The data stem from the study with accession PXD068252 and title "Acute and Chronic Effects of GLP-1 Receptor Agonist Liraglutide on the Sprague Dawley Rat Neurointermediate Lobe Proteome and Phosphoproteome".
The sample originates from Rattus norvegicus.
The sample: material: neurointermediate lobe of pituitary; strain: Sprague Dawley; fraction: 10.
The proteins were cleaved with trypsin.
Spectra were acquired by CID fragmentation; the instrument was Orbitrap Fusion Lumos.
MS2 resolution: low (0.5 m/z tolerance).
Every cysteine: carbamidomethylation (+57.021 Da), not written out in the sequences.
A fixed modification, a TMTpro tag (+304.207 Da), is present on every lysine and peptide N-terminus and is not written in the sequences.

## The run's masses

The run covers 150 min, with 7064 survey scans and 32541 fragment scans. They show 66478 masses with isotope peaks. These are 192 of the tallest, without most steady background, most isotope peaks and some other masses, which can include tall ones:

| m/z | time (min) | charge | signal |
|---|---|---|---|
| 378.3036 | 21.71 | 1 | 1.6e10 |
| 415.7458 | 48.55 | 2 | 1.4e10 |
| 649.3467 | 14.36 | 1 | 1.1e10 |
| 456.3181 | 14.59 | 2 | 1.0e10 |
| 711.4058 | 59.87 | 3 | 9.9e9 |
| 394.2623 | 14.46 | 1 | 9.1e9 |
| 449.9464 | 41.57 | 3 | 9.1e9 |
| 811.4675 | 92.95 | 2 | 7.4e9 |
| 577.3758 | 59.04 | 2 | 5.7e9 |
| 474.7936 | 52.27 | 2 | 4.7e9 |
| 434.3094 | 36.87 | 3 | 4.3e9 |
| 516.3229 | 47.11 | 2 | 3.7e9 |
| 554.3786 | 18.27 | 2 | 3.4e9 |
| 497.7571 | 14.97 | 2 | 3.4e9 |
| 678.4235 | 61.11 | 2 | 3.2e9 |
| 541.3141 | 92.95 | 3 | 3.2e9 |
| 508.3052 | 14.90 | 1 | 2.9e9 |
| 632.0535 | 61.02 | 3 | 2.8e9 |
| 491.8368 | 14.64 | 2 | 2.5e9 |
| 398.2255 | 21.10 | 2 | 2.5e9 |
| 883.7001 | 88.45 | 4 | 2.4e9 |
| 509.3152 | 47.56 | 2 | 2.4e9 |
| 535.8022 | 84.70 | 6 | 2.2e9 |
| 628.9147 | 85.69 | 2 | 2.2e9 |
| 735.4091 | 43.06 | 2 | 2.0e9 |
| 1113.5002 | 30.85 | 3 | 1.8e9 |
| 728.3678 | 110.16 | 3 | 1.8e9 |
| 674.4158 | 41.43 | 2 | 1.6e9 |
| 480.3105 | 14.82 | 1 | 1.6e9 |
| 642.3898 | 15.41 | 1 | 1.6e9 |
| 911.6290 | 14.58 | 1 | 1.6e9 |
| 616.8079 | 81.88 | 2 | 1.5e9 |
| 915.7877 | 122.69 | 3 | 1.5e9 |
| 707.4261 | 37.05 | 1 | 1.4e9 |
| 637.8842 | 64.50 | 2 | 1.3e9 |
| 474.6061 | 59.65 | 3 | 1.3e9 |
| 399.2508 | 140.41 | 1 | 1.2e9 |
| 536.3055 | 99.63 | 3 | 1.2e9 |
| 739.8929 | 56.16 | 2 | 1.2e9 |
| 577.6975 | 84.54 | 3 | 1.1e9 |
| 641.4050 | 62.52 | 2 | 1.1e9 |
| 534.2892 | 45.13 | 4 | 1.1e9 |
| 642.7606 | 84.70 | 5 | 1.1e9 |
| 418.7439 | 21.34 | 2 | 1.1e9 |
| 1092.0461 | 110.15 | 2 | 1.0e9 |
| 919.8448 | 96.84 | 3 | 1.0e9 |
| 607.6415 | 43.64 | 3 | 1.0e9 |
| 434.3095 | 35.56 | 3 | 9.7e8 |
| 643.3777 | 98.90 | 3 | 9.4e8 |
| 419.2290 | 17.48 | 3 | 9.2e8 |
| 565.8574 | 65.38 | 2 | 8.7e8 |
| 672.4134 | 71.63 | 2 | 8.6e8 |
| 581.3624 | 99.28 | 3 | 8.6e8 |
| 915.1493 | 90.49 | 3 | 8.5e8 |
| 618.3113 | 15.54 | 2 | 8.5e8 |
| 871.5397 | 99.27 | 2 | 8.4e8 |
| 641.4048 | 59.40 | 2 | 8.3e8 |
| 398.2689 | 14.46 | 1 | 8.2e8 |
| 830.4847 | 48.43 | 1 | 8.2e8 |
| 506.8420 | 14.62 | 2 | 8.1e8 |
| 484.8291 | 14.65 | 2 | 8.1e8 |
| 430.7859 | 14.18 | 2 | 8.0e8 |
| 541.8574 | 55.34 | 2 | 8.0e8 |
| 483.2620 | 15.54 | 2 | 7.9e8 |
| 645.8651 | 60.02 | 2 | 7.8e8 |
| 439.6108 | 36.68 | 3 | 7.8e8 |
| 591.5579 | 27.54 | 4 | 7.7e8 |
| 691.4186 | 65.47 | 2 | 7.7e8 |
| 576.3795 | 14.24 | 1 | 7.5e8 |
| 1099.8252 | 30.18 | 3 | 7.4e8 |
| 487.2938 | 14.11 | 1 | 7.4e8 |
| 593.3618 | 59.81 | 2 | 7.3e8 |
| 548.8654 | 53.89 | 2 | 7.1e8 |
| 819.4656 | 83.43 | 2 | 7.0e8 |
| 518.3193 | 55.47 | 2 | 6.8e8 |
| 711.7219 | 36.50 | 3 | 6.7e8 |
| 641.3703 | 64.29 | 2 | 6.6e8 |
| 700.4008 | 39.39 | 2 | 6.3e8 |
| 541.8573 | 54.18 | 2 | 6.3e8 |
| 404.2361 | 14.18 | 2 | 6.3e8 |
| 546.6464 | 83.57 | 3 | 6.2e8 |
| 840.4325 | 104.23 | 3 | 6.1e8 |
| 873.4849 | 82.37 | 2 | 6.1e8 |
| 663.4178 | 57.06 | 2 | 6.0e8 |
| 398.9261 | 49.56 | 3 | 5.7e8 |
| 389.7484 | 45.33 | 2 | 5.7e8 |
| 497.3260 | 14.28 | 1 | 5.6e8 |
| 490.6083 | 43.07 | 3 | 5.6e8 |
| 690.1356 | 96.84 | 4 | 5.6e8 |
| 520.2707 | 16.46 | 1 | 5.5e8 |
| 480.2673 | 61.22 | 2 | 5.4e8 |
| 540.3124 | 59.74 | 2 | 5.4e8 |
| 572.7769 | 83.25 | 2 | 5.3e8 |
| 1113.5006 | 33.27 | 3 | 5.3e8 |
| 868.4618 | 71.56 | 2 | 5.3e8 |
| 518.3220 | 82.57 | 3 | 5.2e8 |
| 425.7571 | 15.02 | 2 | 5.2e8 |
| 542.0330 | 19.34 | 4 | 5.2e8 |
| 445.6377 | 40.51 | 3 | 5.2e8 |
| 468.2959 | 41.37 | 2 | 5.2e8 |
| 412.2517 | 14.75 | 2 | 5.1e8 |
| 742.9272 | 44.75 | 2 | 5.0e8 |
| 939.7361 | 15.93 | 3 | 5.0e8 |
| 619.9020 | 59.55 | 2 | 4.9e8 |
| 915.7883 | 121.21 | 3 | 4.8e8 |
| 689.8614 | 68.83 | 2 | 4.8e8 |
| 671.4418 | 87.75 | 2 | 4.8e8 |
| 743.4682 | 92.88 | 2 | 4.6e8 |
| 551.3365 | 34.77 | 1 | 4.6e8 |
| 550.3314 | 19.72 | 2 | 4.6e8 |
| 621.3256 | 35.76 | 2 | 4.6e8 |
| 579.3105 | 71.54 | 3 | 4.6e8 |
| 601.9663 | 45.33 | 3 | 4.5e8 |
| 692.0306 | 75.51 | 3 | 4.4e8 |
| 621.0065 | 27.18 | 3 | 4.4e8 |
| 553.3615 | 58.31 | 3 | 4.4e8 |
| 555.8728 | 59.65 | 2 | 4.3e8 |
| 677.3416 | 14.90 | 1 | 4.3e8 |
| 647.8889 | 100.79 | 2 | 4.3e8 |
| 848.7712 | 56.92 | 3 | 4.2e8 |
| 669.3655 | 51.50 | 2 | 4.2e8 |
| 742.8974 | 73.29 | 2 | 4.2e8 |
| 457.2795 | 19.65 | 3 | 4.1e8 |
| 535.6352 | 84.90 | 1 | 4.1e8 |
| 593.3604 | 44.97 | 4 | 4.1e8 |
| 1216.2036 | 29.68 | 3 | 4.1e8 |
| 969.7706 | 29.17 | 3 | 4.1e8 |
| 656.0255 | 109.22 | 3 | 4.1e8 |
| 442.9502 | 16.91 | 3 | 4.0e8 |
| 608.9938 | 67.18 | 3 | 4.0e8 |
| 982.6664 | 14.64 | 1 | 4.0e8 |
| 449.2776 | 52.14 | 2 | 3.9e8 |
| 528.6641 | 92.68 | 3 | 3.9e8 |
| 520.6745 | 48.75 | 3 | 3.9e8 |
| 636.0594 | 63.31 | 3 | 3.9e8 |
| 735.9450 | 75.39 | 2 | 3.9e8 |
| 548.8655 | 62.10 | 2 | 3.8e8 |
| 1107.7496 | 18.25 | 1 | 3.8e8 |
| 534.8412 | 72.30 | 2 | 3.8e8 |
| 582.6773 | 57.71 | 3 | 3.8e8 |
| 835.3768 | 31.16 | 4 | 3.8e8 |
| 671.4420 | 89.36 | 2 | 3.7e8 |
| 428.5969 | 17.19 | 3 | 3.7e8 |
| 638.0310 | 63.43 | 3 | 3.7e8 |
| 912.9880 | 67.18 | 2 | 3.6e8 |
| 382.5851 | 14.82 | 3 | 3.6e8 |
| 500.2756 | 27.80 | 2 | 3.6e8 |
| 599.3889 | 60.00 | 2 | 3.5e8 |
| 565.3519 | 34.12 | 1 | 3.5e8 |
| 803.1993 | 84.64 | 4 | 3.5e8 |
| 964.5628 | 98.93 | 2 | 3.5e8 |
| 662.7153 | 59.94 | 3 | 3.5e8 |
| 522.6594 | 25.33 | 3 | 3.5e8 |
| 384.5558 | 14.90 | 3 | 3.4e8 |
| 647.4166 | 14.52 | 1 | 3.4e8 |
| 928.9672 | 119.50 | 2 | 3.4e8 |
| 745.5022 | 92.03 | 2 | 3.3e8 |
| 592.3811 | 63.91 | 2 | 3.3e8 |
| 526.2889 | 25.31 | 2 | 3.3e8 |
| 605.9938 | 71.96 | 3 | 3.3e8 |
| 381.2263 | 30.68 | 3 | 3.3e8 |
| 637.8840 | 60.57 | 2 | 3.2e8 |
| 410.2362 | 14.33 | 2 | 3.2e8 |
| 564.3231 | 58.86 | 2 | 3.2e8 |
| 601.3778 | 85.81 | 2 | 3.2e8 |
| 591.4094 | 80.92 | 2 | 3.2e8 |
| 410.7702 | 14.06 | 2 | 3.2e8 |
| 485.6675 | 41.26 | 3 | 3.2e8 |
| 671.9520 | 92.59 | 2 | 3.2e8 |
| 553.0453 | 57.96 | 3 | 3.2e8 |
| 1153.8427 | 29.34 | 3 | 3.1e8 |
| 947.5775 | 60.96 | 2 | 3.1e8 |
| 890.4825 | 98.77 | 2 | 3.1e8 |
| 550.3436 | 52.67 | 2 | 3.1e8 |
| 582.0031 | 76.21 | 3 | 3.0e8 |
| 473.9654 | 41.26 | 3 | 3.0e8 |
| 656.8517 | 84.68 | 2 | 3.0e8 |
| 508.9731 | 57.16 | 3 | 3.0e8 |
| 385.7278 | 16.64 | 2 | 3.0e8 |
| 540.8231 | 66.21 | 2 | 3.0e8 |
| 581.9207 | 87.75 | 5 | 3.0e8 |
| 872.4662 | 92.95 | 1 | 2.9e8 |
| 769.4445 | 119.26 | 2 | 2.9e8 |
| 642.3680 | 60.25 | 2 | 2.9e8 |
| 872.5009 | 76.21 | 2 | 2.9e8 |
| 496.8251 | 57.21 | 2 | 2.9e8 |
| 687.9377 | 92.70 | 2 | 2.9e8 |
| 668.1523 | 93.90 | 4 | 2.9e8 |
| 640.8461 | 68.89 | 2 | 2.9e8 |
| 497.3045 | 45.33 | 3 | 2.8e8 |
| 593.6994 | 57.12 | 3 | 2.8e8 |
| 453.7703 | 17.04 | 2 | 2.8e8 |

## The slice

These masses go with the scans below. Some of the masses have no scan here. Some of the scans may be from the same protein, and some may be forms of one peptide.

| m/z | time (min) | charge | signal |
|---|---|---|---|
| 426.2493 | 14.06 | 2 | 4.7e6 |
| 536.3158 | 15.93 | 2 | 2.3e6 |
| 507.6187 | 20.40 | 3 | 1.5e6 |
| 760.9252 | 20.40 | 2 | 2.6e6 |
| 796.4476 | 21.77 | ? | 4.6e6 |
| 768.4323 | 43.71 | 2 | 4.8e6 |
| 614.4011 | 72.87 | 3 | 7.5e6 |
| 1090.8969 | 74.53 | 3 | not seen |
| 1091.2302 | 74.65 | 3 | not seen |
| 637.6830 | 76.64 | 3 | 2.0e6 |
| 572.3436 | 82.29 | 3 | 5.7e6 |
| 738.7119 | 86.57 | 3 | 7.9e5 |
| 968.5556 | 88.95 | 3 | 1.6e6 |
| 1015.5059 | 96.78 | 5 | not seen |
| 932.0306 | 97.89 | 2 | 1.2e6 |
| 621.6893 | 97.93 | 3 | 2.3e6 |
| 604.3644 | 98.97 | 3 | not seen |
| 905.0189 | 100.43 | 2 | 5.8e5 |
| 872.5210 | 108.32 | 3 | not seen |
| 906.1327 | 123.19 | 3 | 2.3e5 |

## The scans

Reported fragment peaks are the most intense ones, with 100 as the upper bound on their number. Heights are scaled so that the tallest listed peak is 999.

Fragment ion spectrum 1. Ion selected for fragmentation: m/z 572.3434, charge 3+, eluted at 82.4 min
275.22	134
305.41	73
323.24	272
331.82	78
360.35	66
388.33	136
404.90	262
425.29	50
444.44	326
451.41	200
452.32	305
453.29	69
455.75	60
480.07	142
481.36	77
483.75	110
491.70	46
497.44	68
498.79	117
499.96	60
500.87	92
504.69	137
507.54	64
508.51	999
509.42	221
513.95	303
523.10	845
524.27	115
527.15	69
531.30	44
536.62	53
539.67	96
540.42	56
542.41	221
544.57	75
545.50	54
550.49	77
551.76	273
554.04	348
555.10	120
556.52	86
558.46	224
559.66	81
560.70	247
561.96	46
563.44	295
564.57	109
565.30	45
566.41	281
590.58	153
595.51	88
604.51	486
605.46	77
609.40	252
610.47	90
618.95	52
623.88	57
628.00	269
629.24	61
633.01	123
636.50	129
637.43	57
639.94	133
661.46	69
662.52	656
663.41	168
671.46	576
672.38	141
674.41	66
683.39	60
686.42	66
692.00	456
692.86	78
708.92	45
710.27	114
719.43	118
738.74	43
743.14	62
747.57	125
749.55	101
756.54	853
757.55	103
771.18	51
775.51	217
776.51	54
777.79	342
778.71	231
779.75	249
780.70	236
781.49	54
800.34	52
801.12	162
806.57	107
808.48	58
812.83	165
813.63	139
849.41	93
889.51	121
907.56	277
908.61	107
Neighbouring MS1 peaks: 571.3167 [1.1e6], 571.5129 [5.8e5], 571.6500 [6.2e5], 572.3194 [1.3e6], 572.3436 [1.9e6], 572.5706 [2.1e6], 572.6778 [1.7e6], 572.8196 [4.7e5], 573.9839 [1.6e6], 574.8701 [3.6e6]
Fragment annotation:
  451.41 y1
  452.32 b1
  453.29 b1 M+1
  483.75 y6++
  508.51 y2
  509.42 y2 M+1
  513.95 b7-H2O++
  523.10 b7++
  540.42 y7++
  565.30 b2
  604.51 b8++
  636.50 b3
  637.43 b3 M+1
  671.46 y3
  672.38 y3 M+1
  749.55 b4
  806.57 b5
  808.48 y4
  907.56 b6
  908.61 b6 M+1
Top hit: FLALGTHYGK
Certainty: 99%
Lower-ranked matches: nothing close
From: Vacuolar protein sorting-associated protein 41 homolog (Vps41, A0A8I5ZWM9)

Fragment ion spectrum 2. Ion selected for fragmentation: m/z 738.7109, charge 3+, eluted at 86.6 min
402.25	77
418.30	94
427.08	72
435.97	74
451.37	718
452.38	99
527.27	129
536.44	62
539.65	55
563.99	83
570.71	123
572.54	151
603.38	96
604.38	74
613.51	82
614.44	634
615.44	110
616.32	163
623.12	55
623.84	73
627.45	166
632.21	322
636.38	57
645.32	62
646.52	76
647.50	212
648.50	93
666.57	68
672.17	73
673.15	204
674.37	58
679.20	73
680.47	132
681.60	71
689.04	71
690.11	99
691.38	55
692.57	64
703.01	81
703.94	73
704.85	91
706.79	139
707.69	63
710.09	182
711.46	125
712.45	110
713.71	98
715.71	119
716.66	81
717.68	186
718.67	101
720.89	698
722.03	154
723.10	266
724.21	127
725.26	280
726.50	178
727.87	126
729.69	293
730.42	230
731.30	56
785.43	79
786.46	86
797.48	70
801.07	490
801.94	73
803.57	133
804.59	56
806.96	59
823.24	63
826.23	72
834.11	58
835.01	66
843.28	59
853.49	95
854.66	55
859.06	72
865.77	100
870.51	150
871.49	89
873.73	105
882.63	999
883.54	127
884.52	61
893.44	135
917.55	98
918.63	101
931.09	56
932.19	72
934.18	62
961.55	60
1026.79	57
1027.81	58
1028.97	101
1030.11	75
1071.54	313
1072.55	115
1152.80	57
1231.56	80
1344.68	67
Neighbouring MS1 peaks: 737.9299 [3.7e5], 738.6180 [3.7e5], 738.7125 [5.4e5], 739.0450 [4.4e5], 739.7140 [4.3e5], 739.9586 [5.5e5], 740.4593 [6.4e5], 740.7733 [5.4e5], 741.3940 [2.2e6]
Fragment annotation:
  451.37 y1
  452.38 y1 M+1
  536.44 b6++
  572.54 y6++
  614.44 y2
  615.44 y2 M+1
  616.32 b7++
  711.46 b3
  801.07 b10++
  834.11 y10++
  853.49 b4-H2O or y4-NH3
  870.51 y4
  882.63 b11++
  1071.54 b6
  1072.55 b6 M+1
  1231.56 b7
  1344.68 b8
Top hit: QDYCSICLQQYK
Certainty: 99%
Lower-ranked matches: nothing close
From: VPS8 subunit of CORVET complex (Vps8, A0A8I5XWN5)

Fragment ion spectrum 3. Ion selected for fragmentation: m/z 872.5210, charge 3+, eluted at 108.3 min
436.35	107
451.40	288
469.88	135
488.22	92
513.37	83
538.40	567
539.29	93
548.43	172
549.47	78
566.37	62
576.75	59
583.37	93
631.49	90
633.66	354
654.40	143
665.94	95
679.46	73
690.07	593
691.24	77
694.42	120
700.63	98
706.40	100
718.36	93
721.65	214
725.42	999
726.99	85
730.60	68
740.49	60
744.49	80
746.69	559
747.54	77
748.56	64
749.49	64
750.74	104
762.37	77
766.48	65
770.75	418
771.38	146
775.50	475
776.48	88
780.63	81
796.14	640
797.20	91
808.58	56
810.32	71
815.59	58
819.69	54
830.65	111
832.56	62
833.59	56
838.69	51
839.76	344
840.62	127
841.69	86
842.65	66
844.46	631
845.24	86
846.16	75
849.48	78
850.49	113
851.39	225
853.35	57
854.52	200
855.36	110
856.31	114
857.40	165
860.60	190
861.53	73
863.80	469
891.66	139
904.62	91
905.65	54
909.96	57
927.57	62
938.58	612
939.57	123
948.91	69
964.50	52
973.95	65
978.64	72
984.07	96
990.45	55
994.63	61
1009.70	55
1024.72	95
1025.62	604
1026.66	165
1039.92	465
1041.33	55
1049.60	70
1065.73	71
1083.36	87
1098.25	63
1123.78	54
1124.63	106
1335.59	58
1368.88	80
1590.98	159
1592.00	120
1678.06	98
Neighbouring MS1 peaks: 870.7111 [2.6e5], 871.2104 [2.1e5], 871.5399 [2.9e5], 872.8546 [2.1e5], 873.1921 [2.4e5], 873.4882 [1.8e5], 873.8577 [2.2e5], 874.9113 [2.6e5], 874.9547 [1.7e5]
Fragment annotation:
  451.40 y1
  469.88 y6++
  538.40 y2
  539.29 y2 M+1
  633.66 b9++
  690.07 b10++
  694.42 y4
  746.69 b11++
  796.14 b12++
  830.65 b13-H2O++
  839.76 b13++
  860.60 y13++
  938.58 y6
  939.57 y6 M+1
  1024.72 b7
  1025.62 y7
  1026.66 y7 M+1
  1039.92 b17++
  1083.36 b18++ or y18-H2O++
  1124.63 y8
  1590.98 b12
  1678.06 b13
Top hit: QLGPPVQQIILVSPM(ox)GVSK
Certainty: 99%
Lower-ranked matches: nothing close
From: General vesicular transport factor p115 (Uso1, P41542)

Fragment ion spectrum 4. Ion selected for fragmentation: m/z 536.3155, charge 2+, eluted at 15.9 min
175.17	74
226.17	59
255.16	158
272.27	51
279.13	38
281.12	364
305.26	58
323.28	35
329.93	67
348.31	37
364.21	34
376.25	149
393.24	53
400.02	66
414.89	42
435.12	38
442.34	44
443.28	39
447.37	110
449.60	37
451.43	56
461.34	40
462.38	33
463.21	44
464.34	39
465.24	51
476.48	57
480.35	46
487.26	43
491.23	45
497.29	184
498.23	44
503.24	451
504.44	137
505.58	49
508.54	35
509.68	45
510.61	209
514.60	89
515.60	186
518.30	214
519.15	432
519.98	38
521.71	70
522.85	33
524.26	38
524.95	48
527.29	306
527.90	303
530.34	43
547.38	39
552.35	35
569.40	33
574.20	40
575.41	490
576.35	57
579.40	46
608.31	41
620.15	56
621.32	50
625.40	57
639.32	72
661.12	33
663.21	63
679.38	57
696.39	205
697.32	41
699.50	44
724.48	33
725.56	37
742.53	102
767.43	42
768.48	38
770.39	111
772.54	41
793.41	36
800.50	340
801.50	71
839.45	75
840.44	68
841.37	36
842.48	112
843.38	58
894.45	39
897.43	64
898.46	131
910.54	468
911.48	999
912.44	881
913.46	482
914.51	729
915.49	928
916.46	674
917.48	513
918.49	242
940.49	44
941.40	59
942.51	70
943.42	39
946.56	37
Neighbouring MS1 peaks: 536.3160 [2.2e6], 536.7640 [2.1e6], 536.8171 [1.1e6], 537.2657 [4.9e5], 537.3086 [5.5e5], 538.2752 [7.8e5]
Fragment annotation:
  175.17 y1
  255.16 y2-NH3
  272.27 y2
  348.31 a1
  376.25 b1
  447.37 b2
  497.29 y4
  498.23 y4 M+1
  527.29 p-H2O++
  547.38 a3
  575.41 b3
  576.35 b3 M+1
  608.31 y5-NH3
  625.40 y5
  679.38 y6-NH3
  696.39 y6
  697.32 y6 M+1
  800.50 b5
  801.50 b5 M+1
  897.43 b6
Top hit: AAQPQPR
Certainty: 90%
Lower-ranked matches: nothing close
From: RNA binding motif protein 6 (Rbm6, A0A8I6A326)

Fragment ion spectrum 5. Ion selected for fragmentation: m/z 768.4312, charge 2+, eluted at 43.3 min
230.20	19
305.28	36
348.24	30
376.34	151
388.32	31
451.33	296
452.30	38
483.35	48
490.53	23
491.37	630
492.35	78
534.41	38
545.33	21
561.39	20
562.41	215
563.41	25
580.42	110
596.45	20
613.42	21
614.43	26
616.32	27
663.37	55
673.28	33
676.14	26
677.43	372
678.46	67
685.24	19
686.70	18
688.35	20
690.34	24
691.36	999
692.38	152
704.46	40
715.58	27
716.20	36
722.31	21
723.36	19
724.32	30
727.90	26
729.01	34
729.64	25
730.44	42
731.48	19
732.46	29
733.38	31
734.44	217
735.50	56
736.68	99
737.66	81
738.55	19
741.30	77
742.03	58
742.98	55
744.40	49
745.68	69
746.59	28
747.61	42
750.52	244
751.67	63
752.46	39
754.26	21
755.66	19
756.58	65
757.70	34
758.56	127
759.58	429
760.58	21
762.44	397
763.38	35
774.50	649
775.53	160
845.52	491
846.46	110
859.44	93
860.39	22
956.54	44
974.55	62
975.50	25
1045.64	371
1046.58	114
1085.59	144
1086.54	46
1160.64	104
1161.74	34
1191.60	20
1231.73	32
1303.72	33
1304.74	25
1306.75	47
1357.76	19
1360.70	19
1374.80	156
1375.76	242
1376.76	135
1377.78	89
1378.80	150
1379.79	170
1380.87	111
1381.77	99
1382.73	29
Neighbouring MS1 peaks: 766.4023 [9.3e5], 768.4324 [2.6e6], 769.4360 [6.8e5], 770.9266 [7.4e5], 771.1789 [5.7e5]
Fragment annotation:
  348.24 a1
  376.34 b1
  451.33 y1
  452.30 y1 M+1
  491.37 b2
  492.35 b2 M+1
  534.41 a3
  562.41 b3 or y2-H2O
  580.42 y2
  663.37 a4
  677.43 y3
  678.46 y3 M+1
  691.36 b4
  692.38 b4 M+1
  734.44 a5
  744.40 b5-H2O
  756.58 y4-H2O
  757.70 y4-H2O M+1
  759.58 p-H2O++
  762.44 b5
  763.38 b5 M+1
  774.50 y4
  775.53 y4 M+1
  845.52 y5
  846.46 y5 M+1
  859.44 b6
  860.39 b6 M+1
  974.55 y6
  975.50 y6 M+1
  1045.64 y7
  1046.58 y7 M+1
  1085.59 b8
  1086.54 b8 M+1
  1160.64 y8
  1161.74 y8 M+1
Top hit: ADAEAPPEK
Certainty: 99%
Lower-ranked matches: nothing close
From: Adipocyte enhancer-binding protein 1 (Aebp1, A2RUV9)

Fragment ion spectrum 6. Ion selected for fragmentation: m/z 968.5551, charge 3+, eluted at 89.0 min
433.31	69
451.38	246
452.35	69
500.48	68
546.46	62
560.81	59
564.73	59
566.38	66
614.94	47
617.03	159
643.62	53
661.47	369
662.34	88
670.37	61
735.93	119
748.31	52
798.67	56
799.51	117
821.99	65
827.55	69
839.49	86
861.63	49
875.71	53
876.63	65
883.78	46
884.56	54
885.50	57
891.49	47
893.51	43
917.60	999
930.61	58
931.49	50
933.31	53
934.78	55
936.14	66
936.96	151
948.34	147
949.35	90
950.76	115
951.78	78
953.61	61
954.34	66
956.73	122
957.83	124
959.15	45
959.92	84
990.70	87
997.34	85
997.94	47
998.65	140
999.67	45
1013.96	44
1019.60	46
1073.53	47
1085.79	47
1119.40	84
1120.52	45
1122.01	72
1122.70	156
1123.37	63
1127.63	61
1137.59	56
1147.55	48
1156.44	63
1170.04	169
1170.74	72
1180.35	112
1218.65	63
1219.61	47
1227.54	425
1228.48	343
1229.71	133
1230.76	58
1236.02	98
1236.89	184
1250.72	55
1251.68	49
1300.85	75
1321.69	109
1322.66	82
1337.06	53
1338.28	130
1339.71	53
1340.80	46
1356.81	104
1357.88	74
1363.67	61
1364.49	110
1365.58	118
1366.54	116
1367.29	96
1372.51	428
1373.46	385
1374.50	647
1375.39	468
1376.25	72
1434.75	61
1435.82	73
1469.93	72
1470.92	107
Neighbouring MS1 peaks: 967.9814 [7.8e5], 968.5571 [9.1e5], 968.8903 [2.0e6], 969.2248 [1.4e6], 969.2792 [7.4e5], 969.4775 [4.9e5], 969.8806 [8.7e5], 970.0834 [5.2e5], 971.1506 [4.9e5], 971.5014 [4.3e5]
Fragment annotation:
  451.38 y1
  452.35 y1 M+1
  546.46 b2
  566.38 y2
  617.03 b9-H2O++
  661.47 b3 or b10++
  748.31 b4
  827.55 y9++
  934.78 y11++
  998.65 y3
  999.67 y3 M+1
  1127.63 y4
  1137.59 b8
  1170.04 b16++
  1227.54 b17++
  1236.02 y17++
  1250.72 b9
  1251.68 b9 M+1
  1321.69 b10
  1322.66 b10 M+1
  1356.81 y6
  1357.88 y6 M+1
  1434.75 b11
  1469.93 y7
Top hit: QLDSSNSTIAILQTEKDK
Certainty: 99%
Lower-ranked matches: nothing close
From: General vesicular transport factor p115 (Uso1, P41542)

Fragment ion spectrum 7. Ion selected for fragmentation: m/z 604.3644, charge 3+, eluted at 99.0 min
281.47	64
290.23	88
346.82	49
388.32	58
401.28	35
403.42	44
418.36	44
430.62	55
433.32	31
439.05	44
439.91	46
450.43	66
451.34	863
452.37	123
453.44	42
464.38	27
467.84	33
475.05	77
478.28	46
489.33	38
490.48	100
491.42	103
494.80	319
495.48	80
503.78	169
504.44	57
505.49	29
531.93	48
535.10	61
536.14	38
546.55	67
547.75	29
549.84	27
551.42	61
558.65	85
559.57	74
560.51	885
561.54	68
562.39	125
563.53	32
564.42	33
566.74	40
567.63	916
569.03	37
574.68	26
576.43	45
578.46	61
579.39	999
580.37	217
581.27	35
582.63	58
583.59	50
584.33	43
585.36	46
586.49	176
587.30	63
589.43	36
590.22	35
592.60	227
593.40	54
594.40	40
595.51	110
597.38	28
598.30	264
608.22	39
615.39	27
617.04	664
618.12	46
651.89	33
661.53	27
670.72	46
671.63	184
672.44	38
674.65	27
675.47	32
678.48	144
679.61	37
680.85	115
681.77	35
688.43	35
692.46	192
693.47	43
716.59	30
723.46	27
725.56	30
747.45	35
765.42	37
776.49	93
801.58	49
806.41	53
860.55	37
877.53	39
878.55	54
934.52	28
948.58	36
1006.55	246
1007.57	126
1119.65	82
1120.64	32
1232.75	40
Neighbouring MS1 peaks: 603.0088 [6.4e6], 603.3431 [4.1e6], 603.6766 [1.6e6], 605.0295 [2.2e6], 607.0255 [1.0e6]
Fragment annotation:
  290.23 y2++
  418.36 b1
  433.32 y1-H2O
  451.34 y1
  452.37 y1 M+1
  467.84 y5++
  494.80 b7-H2O++
  503.78 b7++
  560.51 b8++
  562.39 y2-NH3
  563.53 y2-NH3 M+1
  567.63 y7++
  579.39 y2
  580.37 y2 M+1
  598.30 p-H2O+++
  617.04 b9++
  675.47 y3-NH3
  680.85 b10++
  692.46 y3
  693.47 y3 M+1
  776.49 b5
  877.53 b6
  934.52 y5
  1006.55 b7
  1007.57 b7 M+1
  1119.65 b8
  1120.64 b8 M+1
  1232.75 b9
Top hit: LSN(deam)GVTEILQK
Certainty: 95%
Lower-ranked matches: nothing close
From: Vacuolar protein sorting-associated protein 41 homolog (Vps41, A0A8I5ZWM9)

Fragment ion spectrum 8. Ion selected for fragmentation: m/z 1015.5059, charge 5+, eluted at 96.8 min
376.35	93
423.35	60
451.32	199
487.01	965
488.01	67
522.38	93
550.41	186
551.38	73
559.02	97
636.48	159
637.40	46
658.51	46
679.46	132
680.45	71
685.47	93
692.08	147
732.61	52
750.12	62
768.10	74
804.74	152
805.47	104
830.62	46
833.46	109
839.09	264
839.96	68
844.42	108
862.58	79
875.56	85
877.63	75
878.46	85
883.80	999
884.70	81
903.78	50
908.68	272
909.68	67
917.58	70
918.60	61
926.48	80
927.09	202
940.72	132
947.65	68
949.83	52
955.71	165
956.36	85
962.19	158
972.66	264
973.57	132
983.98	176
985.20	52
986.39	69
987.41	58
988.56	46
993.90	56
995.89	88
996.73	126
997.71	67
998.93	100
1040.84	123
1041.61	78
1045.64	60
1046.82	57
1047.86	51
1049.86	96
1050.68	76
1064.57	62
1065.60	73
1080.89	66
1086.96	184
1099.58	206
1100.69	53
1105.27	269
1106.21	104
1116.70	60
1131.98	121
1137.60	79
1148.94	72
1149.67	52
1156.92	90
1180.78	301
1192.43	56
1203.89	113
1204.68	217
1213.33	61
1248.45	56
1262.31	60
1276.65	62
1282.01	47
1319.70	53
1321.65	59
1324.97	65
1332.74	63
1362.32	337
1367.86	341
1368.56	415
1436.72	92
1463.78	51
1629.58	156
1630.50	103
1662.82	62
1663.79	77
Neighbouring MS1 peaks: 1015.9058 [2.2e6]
Fragment annotation:
  376.35 b1
  451.32 y1
  487.01 y6++
  550.41 y2
  559.02 b8++
  636.48 b3
  637.40 b3 M+1
  679.46 y3
  680.45 y3 M+1
  875.56 y5
  883.80 y19+++
  908.68 y14++
  917.58 b6
  926.48 y20+++
  940.72 b15++
  955.71 y21+++ or y6-NH3
  972.66 y6
  973.57 y6 M+1
  998.93 y22+++
  1045.64 b7
  1105.27 b18++
  1116.70 b8
  1324.97 y19++
  1332.74 b10
  1463.78 b11
  1629.58 b25++
  1663.79 b13
Top hit: APYPALQASEMAEDTEAESEPSSEKPSDANTEEPPVEVK selected as M+1
Certainty: 95%
Lower-ranked matches: nothing close
From: DDHD domain containing 2 (Ddhd2, D3ZJ91)

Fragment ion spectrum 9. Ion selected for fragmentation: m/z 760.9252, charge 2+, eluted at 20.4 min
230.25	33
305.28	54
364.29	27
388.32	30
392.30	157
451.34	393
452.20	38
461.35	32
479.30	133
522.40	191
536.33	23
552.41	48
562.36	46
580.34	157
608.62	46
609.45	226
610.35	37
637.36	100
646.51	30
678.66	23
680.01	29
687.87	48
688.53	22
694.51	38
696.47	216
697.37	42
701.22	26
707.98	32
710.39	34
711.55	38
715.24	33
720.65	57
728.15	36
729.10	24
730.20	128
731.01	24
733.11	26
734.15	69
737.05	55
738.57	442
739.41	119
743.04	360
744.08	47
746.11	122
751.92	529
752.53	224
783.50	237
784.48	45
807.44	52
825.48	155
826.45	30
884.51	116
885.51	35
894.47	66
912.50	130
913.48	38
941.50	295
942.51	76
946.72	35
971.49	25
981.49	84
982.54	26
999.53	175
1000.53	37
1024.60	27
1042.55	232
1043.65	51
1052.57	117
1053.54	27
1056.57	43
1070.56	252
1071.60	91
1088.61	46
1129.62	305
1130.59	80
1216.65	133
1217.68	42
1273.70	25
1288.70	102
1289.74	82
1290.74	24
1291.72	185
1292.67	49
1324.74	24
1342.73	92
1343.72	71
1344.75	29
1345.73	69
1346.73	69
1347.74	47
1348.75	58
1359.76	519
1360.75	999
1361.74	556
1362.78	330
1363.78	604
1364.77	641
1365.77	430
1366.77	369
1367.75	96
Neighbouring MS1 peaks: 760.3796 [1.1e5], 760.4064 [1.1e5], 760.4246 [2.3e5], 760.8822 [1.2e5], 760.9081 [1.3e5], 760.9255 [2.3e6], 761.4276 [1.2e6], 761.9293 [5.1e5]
Fragment annotation:
  364.29 a1
  392.30 b1
  451.34 y1 or a2
  461.35 b2-H2O
  479.30 b2
  522.40 y2
  552.41 a3
  562.36 b3-H2O
  580.34 b3
  609.45 y3
  610.35 y3 M+1
  637.36 b4
  696.47 y4
  697.37 y4 M+1
  738.57 b5
  739.41 b5 M+1
  751.92 p-H2O++
  783.50 y5
  784.48 y5 M+1
  807.44 b6-H2O
  825.48 b6
  826.45 b6 M+1
  884.51 y6
  885.51 y6 M+1
  894.47 b7-H2O
  912.50 b7
  913.48 b7 M+1
  941.50 y7
  942.51 y7 M+1
  971.49 a8
  981.49 b8-H2O
  982.54 b8-H2O M+1
  999.53 b8
  1000.53 b8 M+1
  1024.60 y8-H2O
  1042.55 y8
  1043.65 y8 M+1
  1052.57 b9-H2O
  1053.54 b9-H2O M+1
  1070.56 b9
  1071.60 b9 M+1
  1129.62 y9
  1130.59 y9 M+1
Top hit: SSTGTSSSAK
Certainty: 99%
Lower-ranked matches: nothing close
From: Cytospin-A (Specc1l, Q2KN99)

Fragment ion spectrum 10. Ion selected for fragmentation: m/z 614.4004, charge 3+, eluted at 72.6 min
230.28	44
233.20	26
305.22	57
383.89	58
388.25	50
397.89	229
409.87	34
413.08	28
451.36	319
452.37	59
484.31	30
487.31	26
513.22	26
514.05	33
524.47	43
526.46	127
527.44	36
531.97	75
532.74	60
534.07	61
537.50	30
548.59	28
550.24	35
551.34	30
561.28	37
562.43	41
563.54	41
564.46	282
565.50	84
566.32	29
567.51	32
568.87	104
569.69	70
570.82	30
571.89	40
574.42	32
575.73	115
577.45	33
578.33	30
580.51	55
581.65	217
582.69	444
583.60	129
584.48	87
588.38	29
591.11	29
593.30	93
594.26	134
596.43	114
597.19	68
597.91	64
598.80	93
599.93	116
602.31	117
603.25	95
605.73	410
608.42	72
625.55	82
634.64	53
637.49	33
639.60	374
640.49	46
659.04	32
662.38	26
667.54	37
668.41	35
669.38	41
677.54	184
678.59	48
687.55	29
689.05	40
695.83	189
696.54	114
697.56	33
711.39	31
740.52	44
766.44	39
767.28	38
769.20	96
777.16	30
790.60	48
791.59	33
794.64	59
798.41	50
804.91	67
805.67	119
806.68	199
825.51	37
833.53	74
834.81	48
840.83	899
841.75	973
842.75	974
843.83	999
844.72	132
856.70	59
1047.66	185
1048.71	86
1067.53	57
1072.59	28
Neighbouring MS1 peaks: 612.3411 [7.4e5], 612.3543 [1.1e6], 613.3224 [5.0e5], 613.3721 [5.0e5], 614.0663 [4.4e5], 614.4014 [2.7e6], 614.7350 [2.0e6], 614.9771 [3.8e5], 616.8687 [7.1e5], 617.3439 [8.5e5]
Fragment annotation:
  397.89 b2++
  451.36 y1
  452.37 y1 M+1
  526.46 b4++
  564.46 y2
  565.50 y2 M+1
  582.69 b5++
  639.60 b6++
  677.54 y3
  678.59 y3 M+1
  695.83 b7++
  790.60 y4
  794.64 b2
  1047.66 y6
  1048.71 y6 M+1
Top hit: GKPCIIIK
Certainty: 99%
Lower-ranked matches: nothing close
From: Sodium/potassium-transporting ATPase subunit beta-1 (Atp1b1, P07340)

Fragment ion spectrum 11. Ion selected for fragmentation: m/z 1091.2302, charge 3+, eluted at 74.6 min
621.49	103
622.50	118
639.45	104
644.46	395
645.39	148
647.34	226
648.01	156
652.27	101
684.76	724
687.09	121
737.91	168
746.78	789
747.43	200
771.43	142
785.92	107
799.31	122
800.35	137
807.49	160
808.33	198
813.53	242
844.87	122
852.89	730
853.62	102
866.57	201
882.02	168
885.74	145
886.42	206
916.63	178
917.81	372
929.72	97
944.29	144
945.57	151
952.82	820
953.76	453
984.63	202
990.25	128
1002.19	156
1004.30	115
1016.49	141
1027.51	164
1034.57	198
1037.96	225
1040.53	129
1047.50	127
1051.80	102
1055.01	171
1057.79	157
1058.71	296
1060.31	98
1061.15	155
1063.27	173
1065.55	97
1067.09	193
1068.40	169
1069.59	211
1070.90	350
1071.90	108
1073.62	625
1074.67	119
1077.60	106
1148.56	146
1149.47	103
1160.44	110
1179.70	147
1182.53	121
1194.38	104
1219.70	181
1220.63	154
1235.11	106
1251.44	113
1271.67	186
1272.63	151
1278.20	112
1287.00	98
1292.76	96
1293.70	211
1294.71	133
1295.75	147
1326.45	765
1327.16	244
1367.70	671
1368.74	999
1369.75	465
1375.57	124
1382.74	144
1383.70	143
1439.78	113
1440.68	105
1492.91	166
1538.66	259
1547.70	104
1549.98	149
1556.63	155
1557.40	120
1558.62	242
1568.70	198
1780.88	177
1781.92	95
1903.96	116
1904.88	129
Fragment annotation:
  647.34 b6++
  684.76 y13++
  746.78 b8++
  852.89 b10++
  866.57 b2
  945.57 b3-H2O
  952.82 b12++
  990.25 y19++
  1016.49 y9
  1069.59 y10-H2O
  1179.70 b5
  1271.67 y12
  1272.63 y12 M+1
  1293.70 b6
  1294.71 b6 M+1
  1368.74 y13
  1369.75 y13 M+1
  1439.78 y14
  1440.68 y14 M+1
  1568.70 y15
  1780.88 y17
  1781.92 y17 M+1
  1903.96 b12
  1904.88 b12 M+1
Top hit: EKPSENPTPDEAPPSAEAQ(deam)AEQLAR
Certainty: 20%
Lower-ranked matches: EKPSENPTPDEAPPSAEAQAEQ(deam)LAR (prob. 15%); EKPSENPTPDEAPPSAEAQAEQLAR selected as M+1 (prob. 10%); another sequence or form (prob. 55%)
Either deamidation, or the instrument picked a heavier isotope.
From: Similar to human chromosome 8 open reading frame 33 (C7h8orf33, D3ZDG0), if the peptide is right

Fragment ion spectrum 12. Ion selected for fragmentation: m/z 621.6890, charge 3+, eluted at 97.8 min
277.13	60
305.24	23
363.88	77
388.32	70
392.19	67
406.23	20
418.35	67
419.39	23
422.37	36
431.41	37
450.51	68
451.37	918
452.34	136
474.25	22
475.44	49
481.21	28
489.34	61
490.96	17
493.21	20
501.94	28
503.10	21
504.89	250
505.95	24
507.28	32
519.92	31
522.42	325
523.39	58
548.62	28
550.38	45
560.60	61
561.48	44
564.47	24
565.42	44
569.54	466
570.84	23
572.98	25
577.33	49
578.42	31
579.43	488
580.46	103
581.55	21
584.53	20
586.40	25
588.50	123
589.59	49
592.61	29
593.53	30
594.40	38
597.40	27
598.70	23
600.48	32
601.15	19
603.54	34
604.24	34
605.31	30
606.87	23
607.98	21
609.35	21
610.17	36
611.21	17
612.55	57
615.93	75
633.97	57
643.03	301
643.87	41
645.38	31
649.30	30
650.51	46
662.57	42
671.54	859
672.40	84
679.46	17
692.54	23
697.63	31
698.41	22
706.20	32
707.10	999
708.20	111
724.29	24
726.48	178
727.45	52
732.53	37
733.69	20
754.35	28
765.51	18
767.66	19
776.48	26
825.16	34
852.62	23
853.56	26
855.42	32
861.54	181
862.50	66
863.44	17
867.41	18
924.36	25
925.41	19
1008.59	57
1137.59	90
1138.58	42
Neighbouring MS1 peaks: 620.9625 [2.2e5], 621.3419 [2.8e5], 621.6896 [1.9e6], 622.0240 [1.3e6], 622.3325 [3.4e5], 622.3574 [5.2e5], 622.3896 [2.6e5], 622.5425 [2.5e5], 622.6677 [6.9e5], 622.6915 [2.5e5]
Fragment annotation:
  418.35 b1
  419.39 b1 M+1
  451.37 y1
  452.34 y1 M+1
  489.34 b2
  504.89 b7++
  522.42 y2
  523.39 y2 M+1
  569.54 b8++
  579.43 y3
  580.46 y3 M+1
  588.50 b3
  589.59 b3 M+1
  643.03 b9++
  645.38 b4
  671.54 b10++
  707.10 b11++
  726.48 y4
  727.45 y4 M+1
  732.53 b5
  733.69 b5 M+1
  861.54 b6
  862.50 b6 M+1
  1008.59 b7
  1137.59 b8
  1138.58 b8 M+1
Top hit: LAVGSEFEFGAK
Certainty: 99%
Lower-ranked matches: nothing close
From: Complement factor H (Cfh, Q91YB6)

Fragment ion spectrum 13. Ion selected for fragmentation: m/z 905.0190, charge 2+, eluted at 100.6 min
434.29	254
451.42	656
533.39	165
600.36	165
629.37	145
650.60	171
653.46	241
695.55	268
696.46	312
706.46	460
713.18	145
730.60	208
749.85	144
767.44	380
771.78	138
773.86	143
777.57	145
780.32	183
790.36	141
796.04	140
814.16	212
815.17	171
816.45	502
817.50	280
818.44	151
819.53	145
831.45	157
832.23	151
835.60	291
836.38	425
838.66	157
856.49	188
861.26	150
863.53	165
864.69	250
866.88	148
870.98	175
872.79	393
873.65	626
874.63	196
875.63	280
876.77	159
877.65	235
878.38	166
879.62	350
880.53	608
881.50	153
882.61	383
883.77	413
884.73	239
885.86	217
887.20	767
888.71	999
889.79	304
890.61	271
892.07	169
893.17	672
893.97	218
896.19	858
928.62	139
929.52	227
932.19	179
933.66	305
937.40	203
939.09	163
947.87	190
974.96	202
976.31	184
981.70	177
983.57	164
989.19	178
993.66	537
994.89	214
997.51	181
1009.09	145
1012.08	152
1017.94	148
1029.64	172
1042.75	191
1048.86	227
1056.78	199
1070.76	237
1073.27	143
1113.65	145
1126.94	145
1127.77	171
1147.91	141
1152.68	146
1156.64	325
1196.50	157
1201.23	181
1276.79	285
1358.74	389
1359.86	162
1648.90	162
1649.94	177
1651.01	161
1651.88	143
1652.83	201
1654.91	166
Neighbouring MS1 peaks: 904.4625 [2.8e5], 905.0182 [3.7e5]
Fragment annotation:
  434.29 b1
  451.42 y1
  533.39 b2
  653.46 y3
  696.46 b3
  767.44 b4
  816.45 y4
  817.50 y4 M+1
  880.53 b5
  881.50 b5 M+1
  896.19 p-H2O++
  929.52 y5
  993.66 b6
  1042.75 y6
  1113.65 y7
  1156.64 b7
  1276.79 y8
  1358.74 b9
  1359.86 b9 M+1
Top hit: EVYALLYSDK
Certainty: 99%
Lower-ranked matches: nothing close
From: DNA methyltransferase 1-associated protein 1 (Dmap1, F7FQE3)

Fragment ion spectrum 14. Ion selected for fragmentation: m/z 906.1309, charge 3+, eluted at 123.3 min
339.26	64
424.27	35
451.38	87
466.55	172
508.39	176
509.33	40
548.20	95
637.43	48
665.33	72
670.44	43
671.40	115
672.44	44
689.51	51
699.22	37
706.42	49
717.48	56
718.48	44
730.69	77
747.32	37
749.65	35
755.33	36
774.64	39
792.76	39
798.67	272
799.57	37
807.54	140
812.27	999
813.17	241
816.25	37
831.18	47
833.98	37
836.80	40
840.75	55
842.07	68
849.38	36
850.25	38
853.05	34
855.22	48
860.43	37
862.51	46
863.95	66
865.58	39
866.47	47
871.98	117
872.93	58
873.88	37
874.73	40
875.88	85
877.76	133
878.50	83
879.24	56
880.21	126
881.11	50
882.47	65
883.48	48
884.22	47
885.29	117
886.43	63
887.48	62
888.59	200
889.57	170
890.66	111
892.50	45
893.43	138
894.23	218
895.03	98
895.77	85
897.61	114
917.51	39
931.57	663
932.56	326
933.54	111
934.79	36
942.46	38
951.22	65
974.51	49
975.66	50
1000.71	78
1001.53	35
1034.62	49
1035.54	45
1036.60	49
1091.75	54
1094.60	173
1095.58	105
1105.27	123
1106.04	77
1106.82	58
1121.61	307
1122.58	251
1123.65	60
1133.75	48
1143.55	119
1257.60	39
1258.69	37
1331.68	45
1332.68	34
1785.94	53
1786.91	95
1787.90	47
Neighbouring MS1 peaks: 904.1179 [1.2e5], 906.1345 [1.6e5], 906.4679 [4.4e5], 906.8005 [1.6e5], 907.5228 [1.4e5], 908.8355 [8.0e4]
Fragment annotation:
  451.38 y1
  466.55 y5++
  508.39 y2
  509.33 y2 M+1
  671.40 y3
  672.44 y3 M+1
  798.67 y10++
  812.27 b12++
  871.98 y11++
  893.43 b13++
  917.51 b6
  931.57 y5
  932.56 y5 M+1
  974.51 b7
  1094.60 y6
  1095.58 y6 M+1
  1105.27 b16++
  1121.61 b8
  1122.58 b8 M+1
  1133.75 b17++
  1257.60 y7
  1258.69 y7 M+1
  1331.68 b10
  1332.68 b10 M+1
  1785.94 b13
Top hit: GMGGFYGFPLQYYPYYGK
Certainty: 99%
Lower-ranked matches: nothing close
From: Sodium/potassium-transporting ATPase subunit beta-1 (Atp1b1, P07340)

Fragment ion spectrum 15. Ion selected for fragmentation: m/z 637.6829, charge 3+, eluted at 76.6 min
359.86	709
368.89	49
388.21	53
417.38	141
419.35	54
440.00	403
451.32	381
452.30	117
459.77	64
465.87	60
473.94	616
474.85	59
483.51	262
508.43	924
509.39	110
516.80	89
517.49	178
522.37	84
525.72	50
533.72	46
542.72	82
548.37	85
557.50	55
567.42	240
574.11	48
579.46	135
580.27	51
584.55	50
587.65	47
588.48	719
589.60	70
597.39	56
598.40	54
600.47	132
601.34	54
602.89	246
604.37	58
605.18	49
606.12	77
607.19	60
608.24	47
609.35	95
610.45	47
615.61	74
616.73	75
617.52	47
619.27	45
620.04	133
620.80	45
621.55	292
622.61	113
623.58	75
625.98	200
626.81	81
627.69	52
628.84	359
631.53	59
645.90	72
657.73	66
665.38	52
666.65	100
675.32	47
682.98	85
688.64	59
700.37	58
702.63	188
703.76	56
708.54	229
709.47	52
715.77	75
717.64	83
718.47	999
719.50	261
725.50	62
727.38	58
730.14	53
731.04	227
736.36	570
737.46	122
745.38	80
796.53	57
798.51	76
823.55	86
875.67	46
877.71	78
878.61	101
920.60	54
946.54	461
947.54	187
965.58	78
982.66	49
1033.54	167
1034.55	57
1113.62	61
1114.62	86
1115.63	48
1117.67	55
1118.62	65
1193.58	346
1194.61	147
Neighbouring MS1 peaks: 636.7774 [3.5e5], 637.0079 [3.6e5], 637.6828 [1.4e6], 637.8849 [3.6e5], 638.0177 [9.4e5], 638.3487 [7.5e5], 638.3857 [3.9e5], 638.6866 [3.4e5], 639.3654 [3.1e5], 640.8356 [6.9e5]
Fragment annotation:
  359.86 y4++
  417.38 b5++
  440.00 y5++
  451.32 y1
  452.30 y1 M+1
  473.94 b6++
  483.51 y6++
  508.43 y2
  509.39 y2 M+1
  517.49 b7++
  579.46 y8-H2O++
  588.48 y8++
  604.37 y3-NH3
  621.55 y3
  622.61 y3 M+1
  665.38 b3
  702.63 b10++
  718.47 y4
  719.50 y4 M+1
  731.04 b11++
  736.36 b4
  737.46 b4 M+1
  878.61 y5
  946.54 b6
  947.54 b6 M+1
  965.58 y6
  1033.54 b7
  1034.55 b7 M+1
  1193.58 b8
  1194.61 b8 M+1
Top hit: ACEAPISCPLGK
Certainty: 99%
Lower-ranked matches: nothing close
From: Thrombospondin type 1 domain containing 7B (Thsd7b, F1LPD7)

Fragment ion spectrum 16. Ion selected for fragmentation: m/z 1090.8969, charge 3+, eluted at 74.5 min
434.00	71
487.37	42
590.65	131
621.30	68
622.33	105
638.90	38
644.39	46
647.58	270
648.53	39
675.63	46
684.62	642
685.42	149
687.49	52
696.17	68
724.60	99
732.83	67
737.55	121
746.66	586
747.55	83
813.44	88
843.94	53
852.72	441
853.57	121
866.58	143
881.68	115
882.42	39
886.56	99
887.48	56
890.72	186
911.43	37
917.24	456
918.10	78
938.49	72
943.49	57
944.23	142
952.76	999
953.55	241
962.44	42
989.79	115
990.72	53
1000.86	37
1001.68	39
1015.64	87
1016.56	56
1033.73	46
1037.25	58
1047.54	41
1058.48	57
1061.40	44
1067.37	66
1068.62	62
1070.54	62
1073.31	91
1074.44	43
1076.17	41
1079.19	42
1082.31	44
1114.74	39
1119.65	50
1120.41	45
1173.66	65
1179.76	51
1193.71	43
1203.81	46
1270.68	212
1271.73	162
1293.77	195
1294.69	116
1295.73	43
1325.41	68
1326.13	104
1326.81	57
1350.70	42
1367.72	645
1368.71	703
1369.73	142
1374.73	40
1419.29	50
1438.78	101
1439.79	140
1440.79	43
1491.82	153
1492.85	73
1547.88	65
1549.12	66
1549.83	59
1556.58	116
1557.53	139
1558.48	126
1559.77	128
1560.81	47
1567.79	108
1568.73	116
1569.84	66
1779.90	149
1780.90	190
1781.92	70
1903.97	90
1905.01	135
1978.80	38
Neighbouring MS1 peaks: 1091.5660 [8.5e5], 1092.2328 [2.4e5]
Fragment annotation:
  434.00 b2++
  487.37 y4
  590.65 b5++
  647.58 b6++
  684.62 y13++
  687.49 y6
  746.66 b8++
  852.72 b10++
  866.58 b2
  881.68 y17-H2O++
  886.56 y8
  887.48 y8 M+1
  890.72 y17++
  917.24 b11++
  943.49 b12-H2O++
  952.76 b12++
  989.79 y19++
  1015.64 y9
  1016.56 y9 M+1
  1033.73 b4-NH3
  1119.65 b16-H2O++
  1173.66 y11
  1179.76 b5
  1270.68 y12
  1271.73 y12 M+1
  1293.77 b6
  1294.69 b6 M+1
  1350.70 y13-NH3
  1367.72 y13
  1419.29 y24++
  1438.78 y14
  1491.82 b8
  1492.85 b8 M+1
  1549.83 y15-H2O
  1567.79 y15
  1568.73 y15 M+1
  1779.90 y17
  1780.90 y17 M+1
  1903.97 b12
Top hit: EKPSENPTPDEAPPSAEAQAEQLAR
Certainty: 98%
Lower-ranked matches: nothing close
From: Similar to human chromosome 8 open reading frame 33 (C7h8orf33, D3ZDG0)

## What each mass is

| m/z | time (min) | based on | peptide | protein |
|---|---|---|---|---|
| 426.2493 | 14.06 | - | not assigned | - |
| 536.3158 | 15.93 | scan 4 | AAQPQPR | Rbm6 |
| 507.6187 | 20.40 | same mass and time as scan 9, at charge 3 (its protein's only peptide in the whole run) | SSTGTSSSAK | Specc1l (rests on one peptide) |
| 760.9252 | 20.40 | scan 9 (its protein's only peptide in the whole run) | SSTGTSSSAK | Specc1l (rests on one peptide) |
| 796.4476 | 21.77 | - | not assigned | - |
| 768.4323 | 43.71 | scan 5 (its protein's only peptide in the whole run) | ADAEAPPEK | Aebp1 (rests on one peptide) |
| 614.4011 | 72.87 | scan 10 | GKPCIIIK | Atp1b1 |
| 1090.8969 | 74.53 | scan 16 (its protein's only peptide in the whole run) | EKPSENPTPDEAPPSAEAQAEQLAR | C7h8orf33 (rests on one peptide) |
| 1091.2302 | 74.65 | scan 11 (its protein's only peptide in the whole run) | EKPSENPTPDEAPPSAEAQ(deam)AEQLAR (only a guess) | C7h8orf33, if the peptide is right (rests on one peptide) |
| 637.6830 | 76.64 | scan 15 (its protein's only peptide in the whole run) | ACEAPISCPLGK | Thsd7b (rests on one peptide) |
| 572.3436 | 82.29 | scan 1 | FLALGTHYGK | Vps41 |
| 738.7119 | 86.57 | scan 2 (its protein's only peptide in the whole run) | QDYCSICLQQYK | Vps8 (rests on one peptide) |
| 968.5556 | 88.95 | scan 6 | QLDSSNSTIAILQTEKDK | Uso1 |
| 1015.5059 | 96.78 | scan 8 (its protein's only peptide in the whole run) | APYPALQASEMAEDTEAESEPSSEKPSDANTEEPPVEVK selected as M+1 | Ddhd2 (rests on one peptide) |
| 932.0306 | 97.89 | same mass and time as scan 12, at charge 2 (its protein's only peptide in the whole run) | LAVGSEFEFGAK | Cfh (rests on one peptide) |
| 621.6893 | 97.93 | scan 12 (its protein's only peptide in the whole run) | LAVGSEFEFGAK | Cfh (rests on one peptide) |
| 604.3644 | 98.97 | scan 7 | LSN(deam)GVTEILQK | Vps41 |
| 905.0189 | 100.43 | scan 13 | EVYALLYSDK | Dmap1 |
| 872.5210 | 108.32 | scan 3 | QLGPPVQQIILVSPM(ox)GVSK | Uso1 |
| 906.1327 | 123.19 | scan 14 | GMGGFYGFPLQYYPYYGK | Atp1b1 |

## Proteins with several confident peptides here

- Scans 1 and 7: 2 peptides of Vacuolar protein sorting-associated protein 41 homolog (Vps41, A0A8I5ZWM9). These scans cover residues 51-61 and 73-82 of its 870 residues.
- Scans 3 and 6: 2 peptides of General vesicular transport factor p115 (Uso1, P41542). These scans cover residues 152-170 and 877-894 of its 959 residues.
- Scans 10 and 14: 2 peptides of Sodium/potassium-transporting ATPase subunit beta-1 (Atp1b1, P07340). These scans cover residues 172-179 and 232-249 of its 304 residues.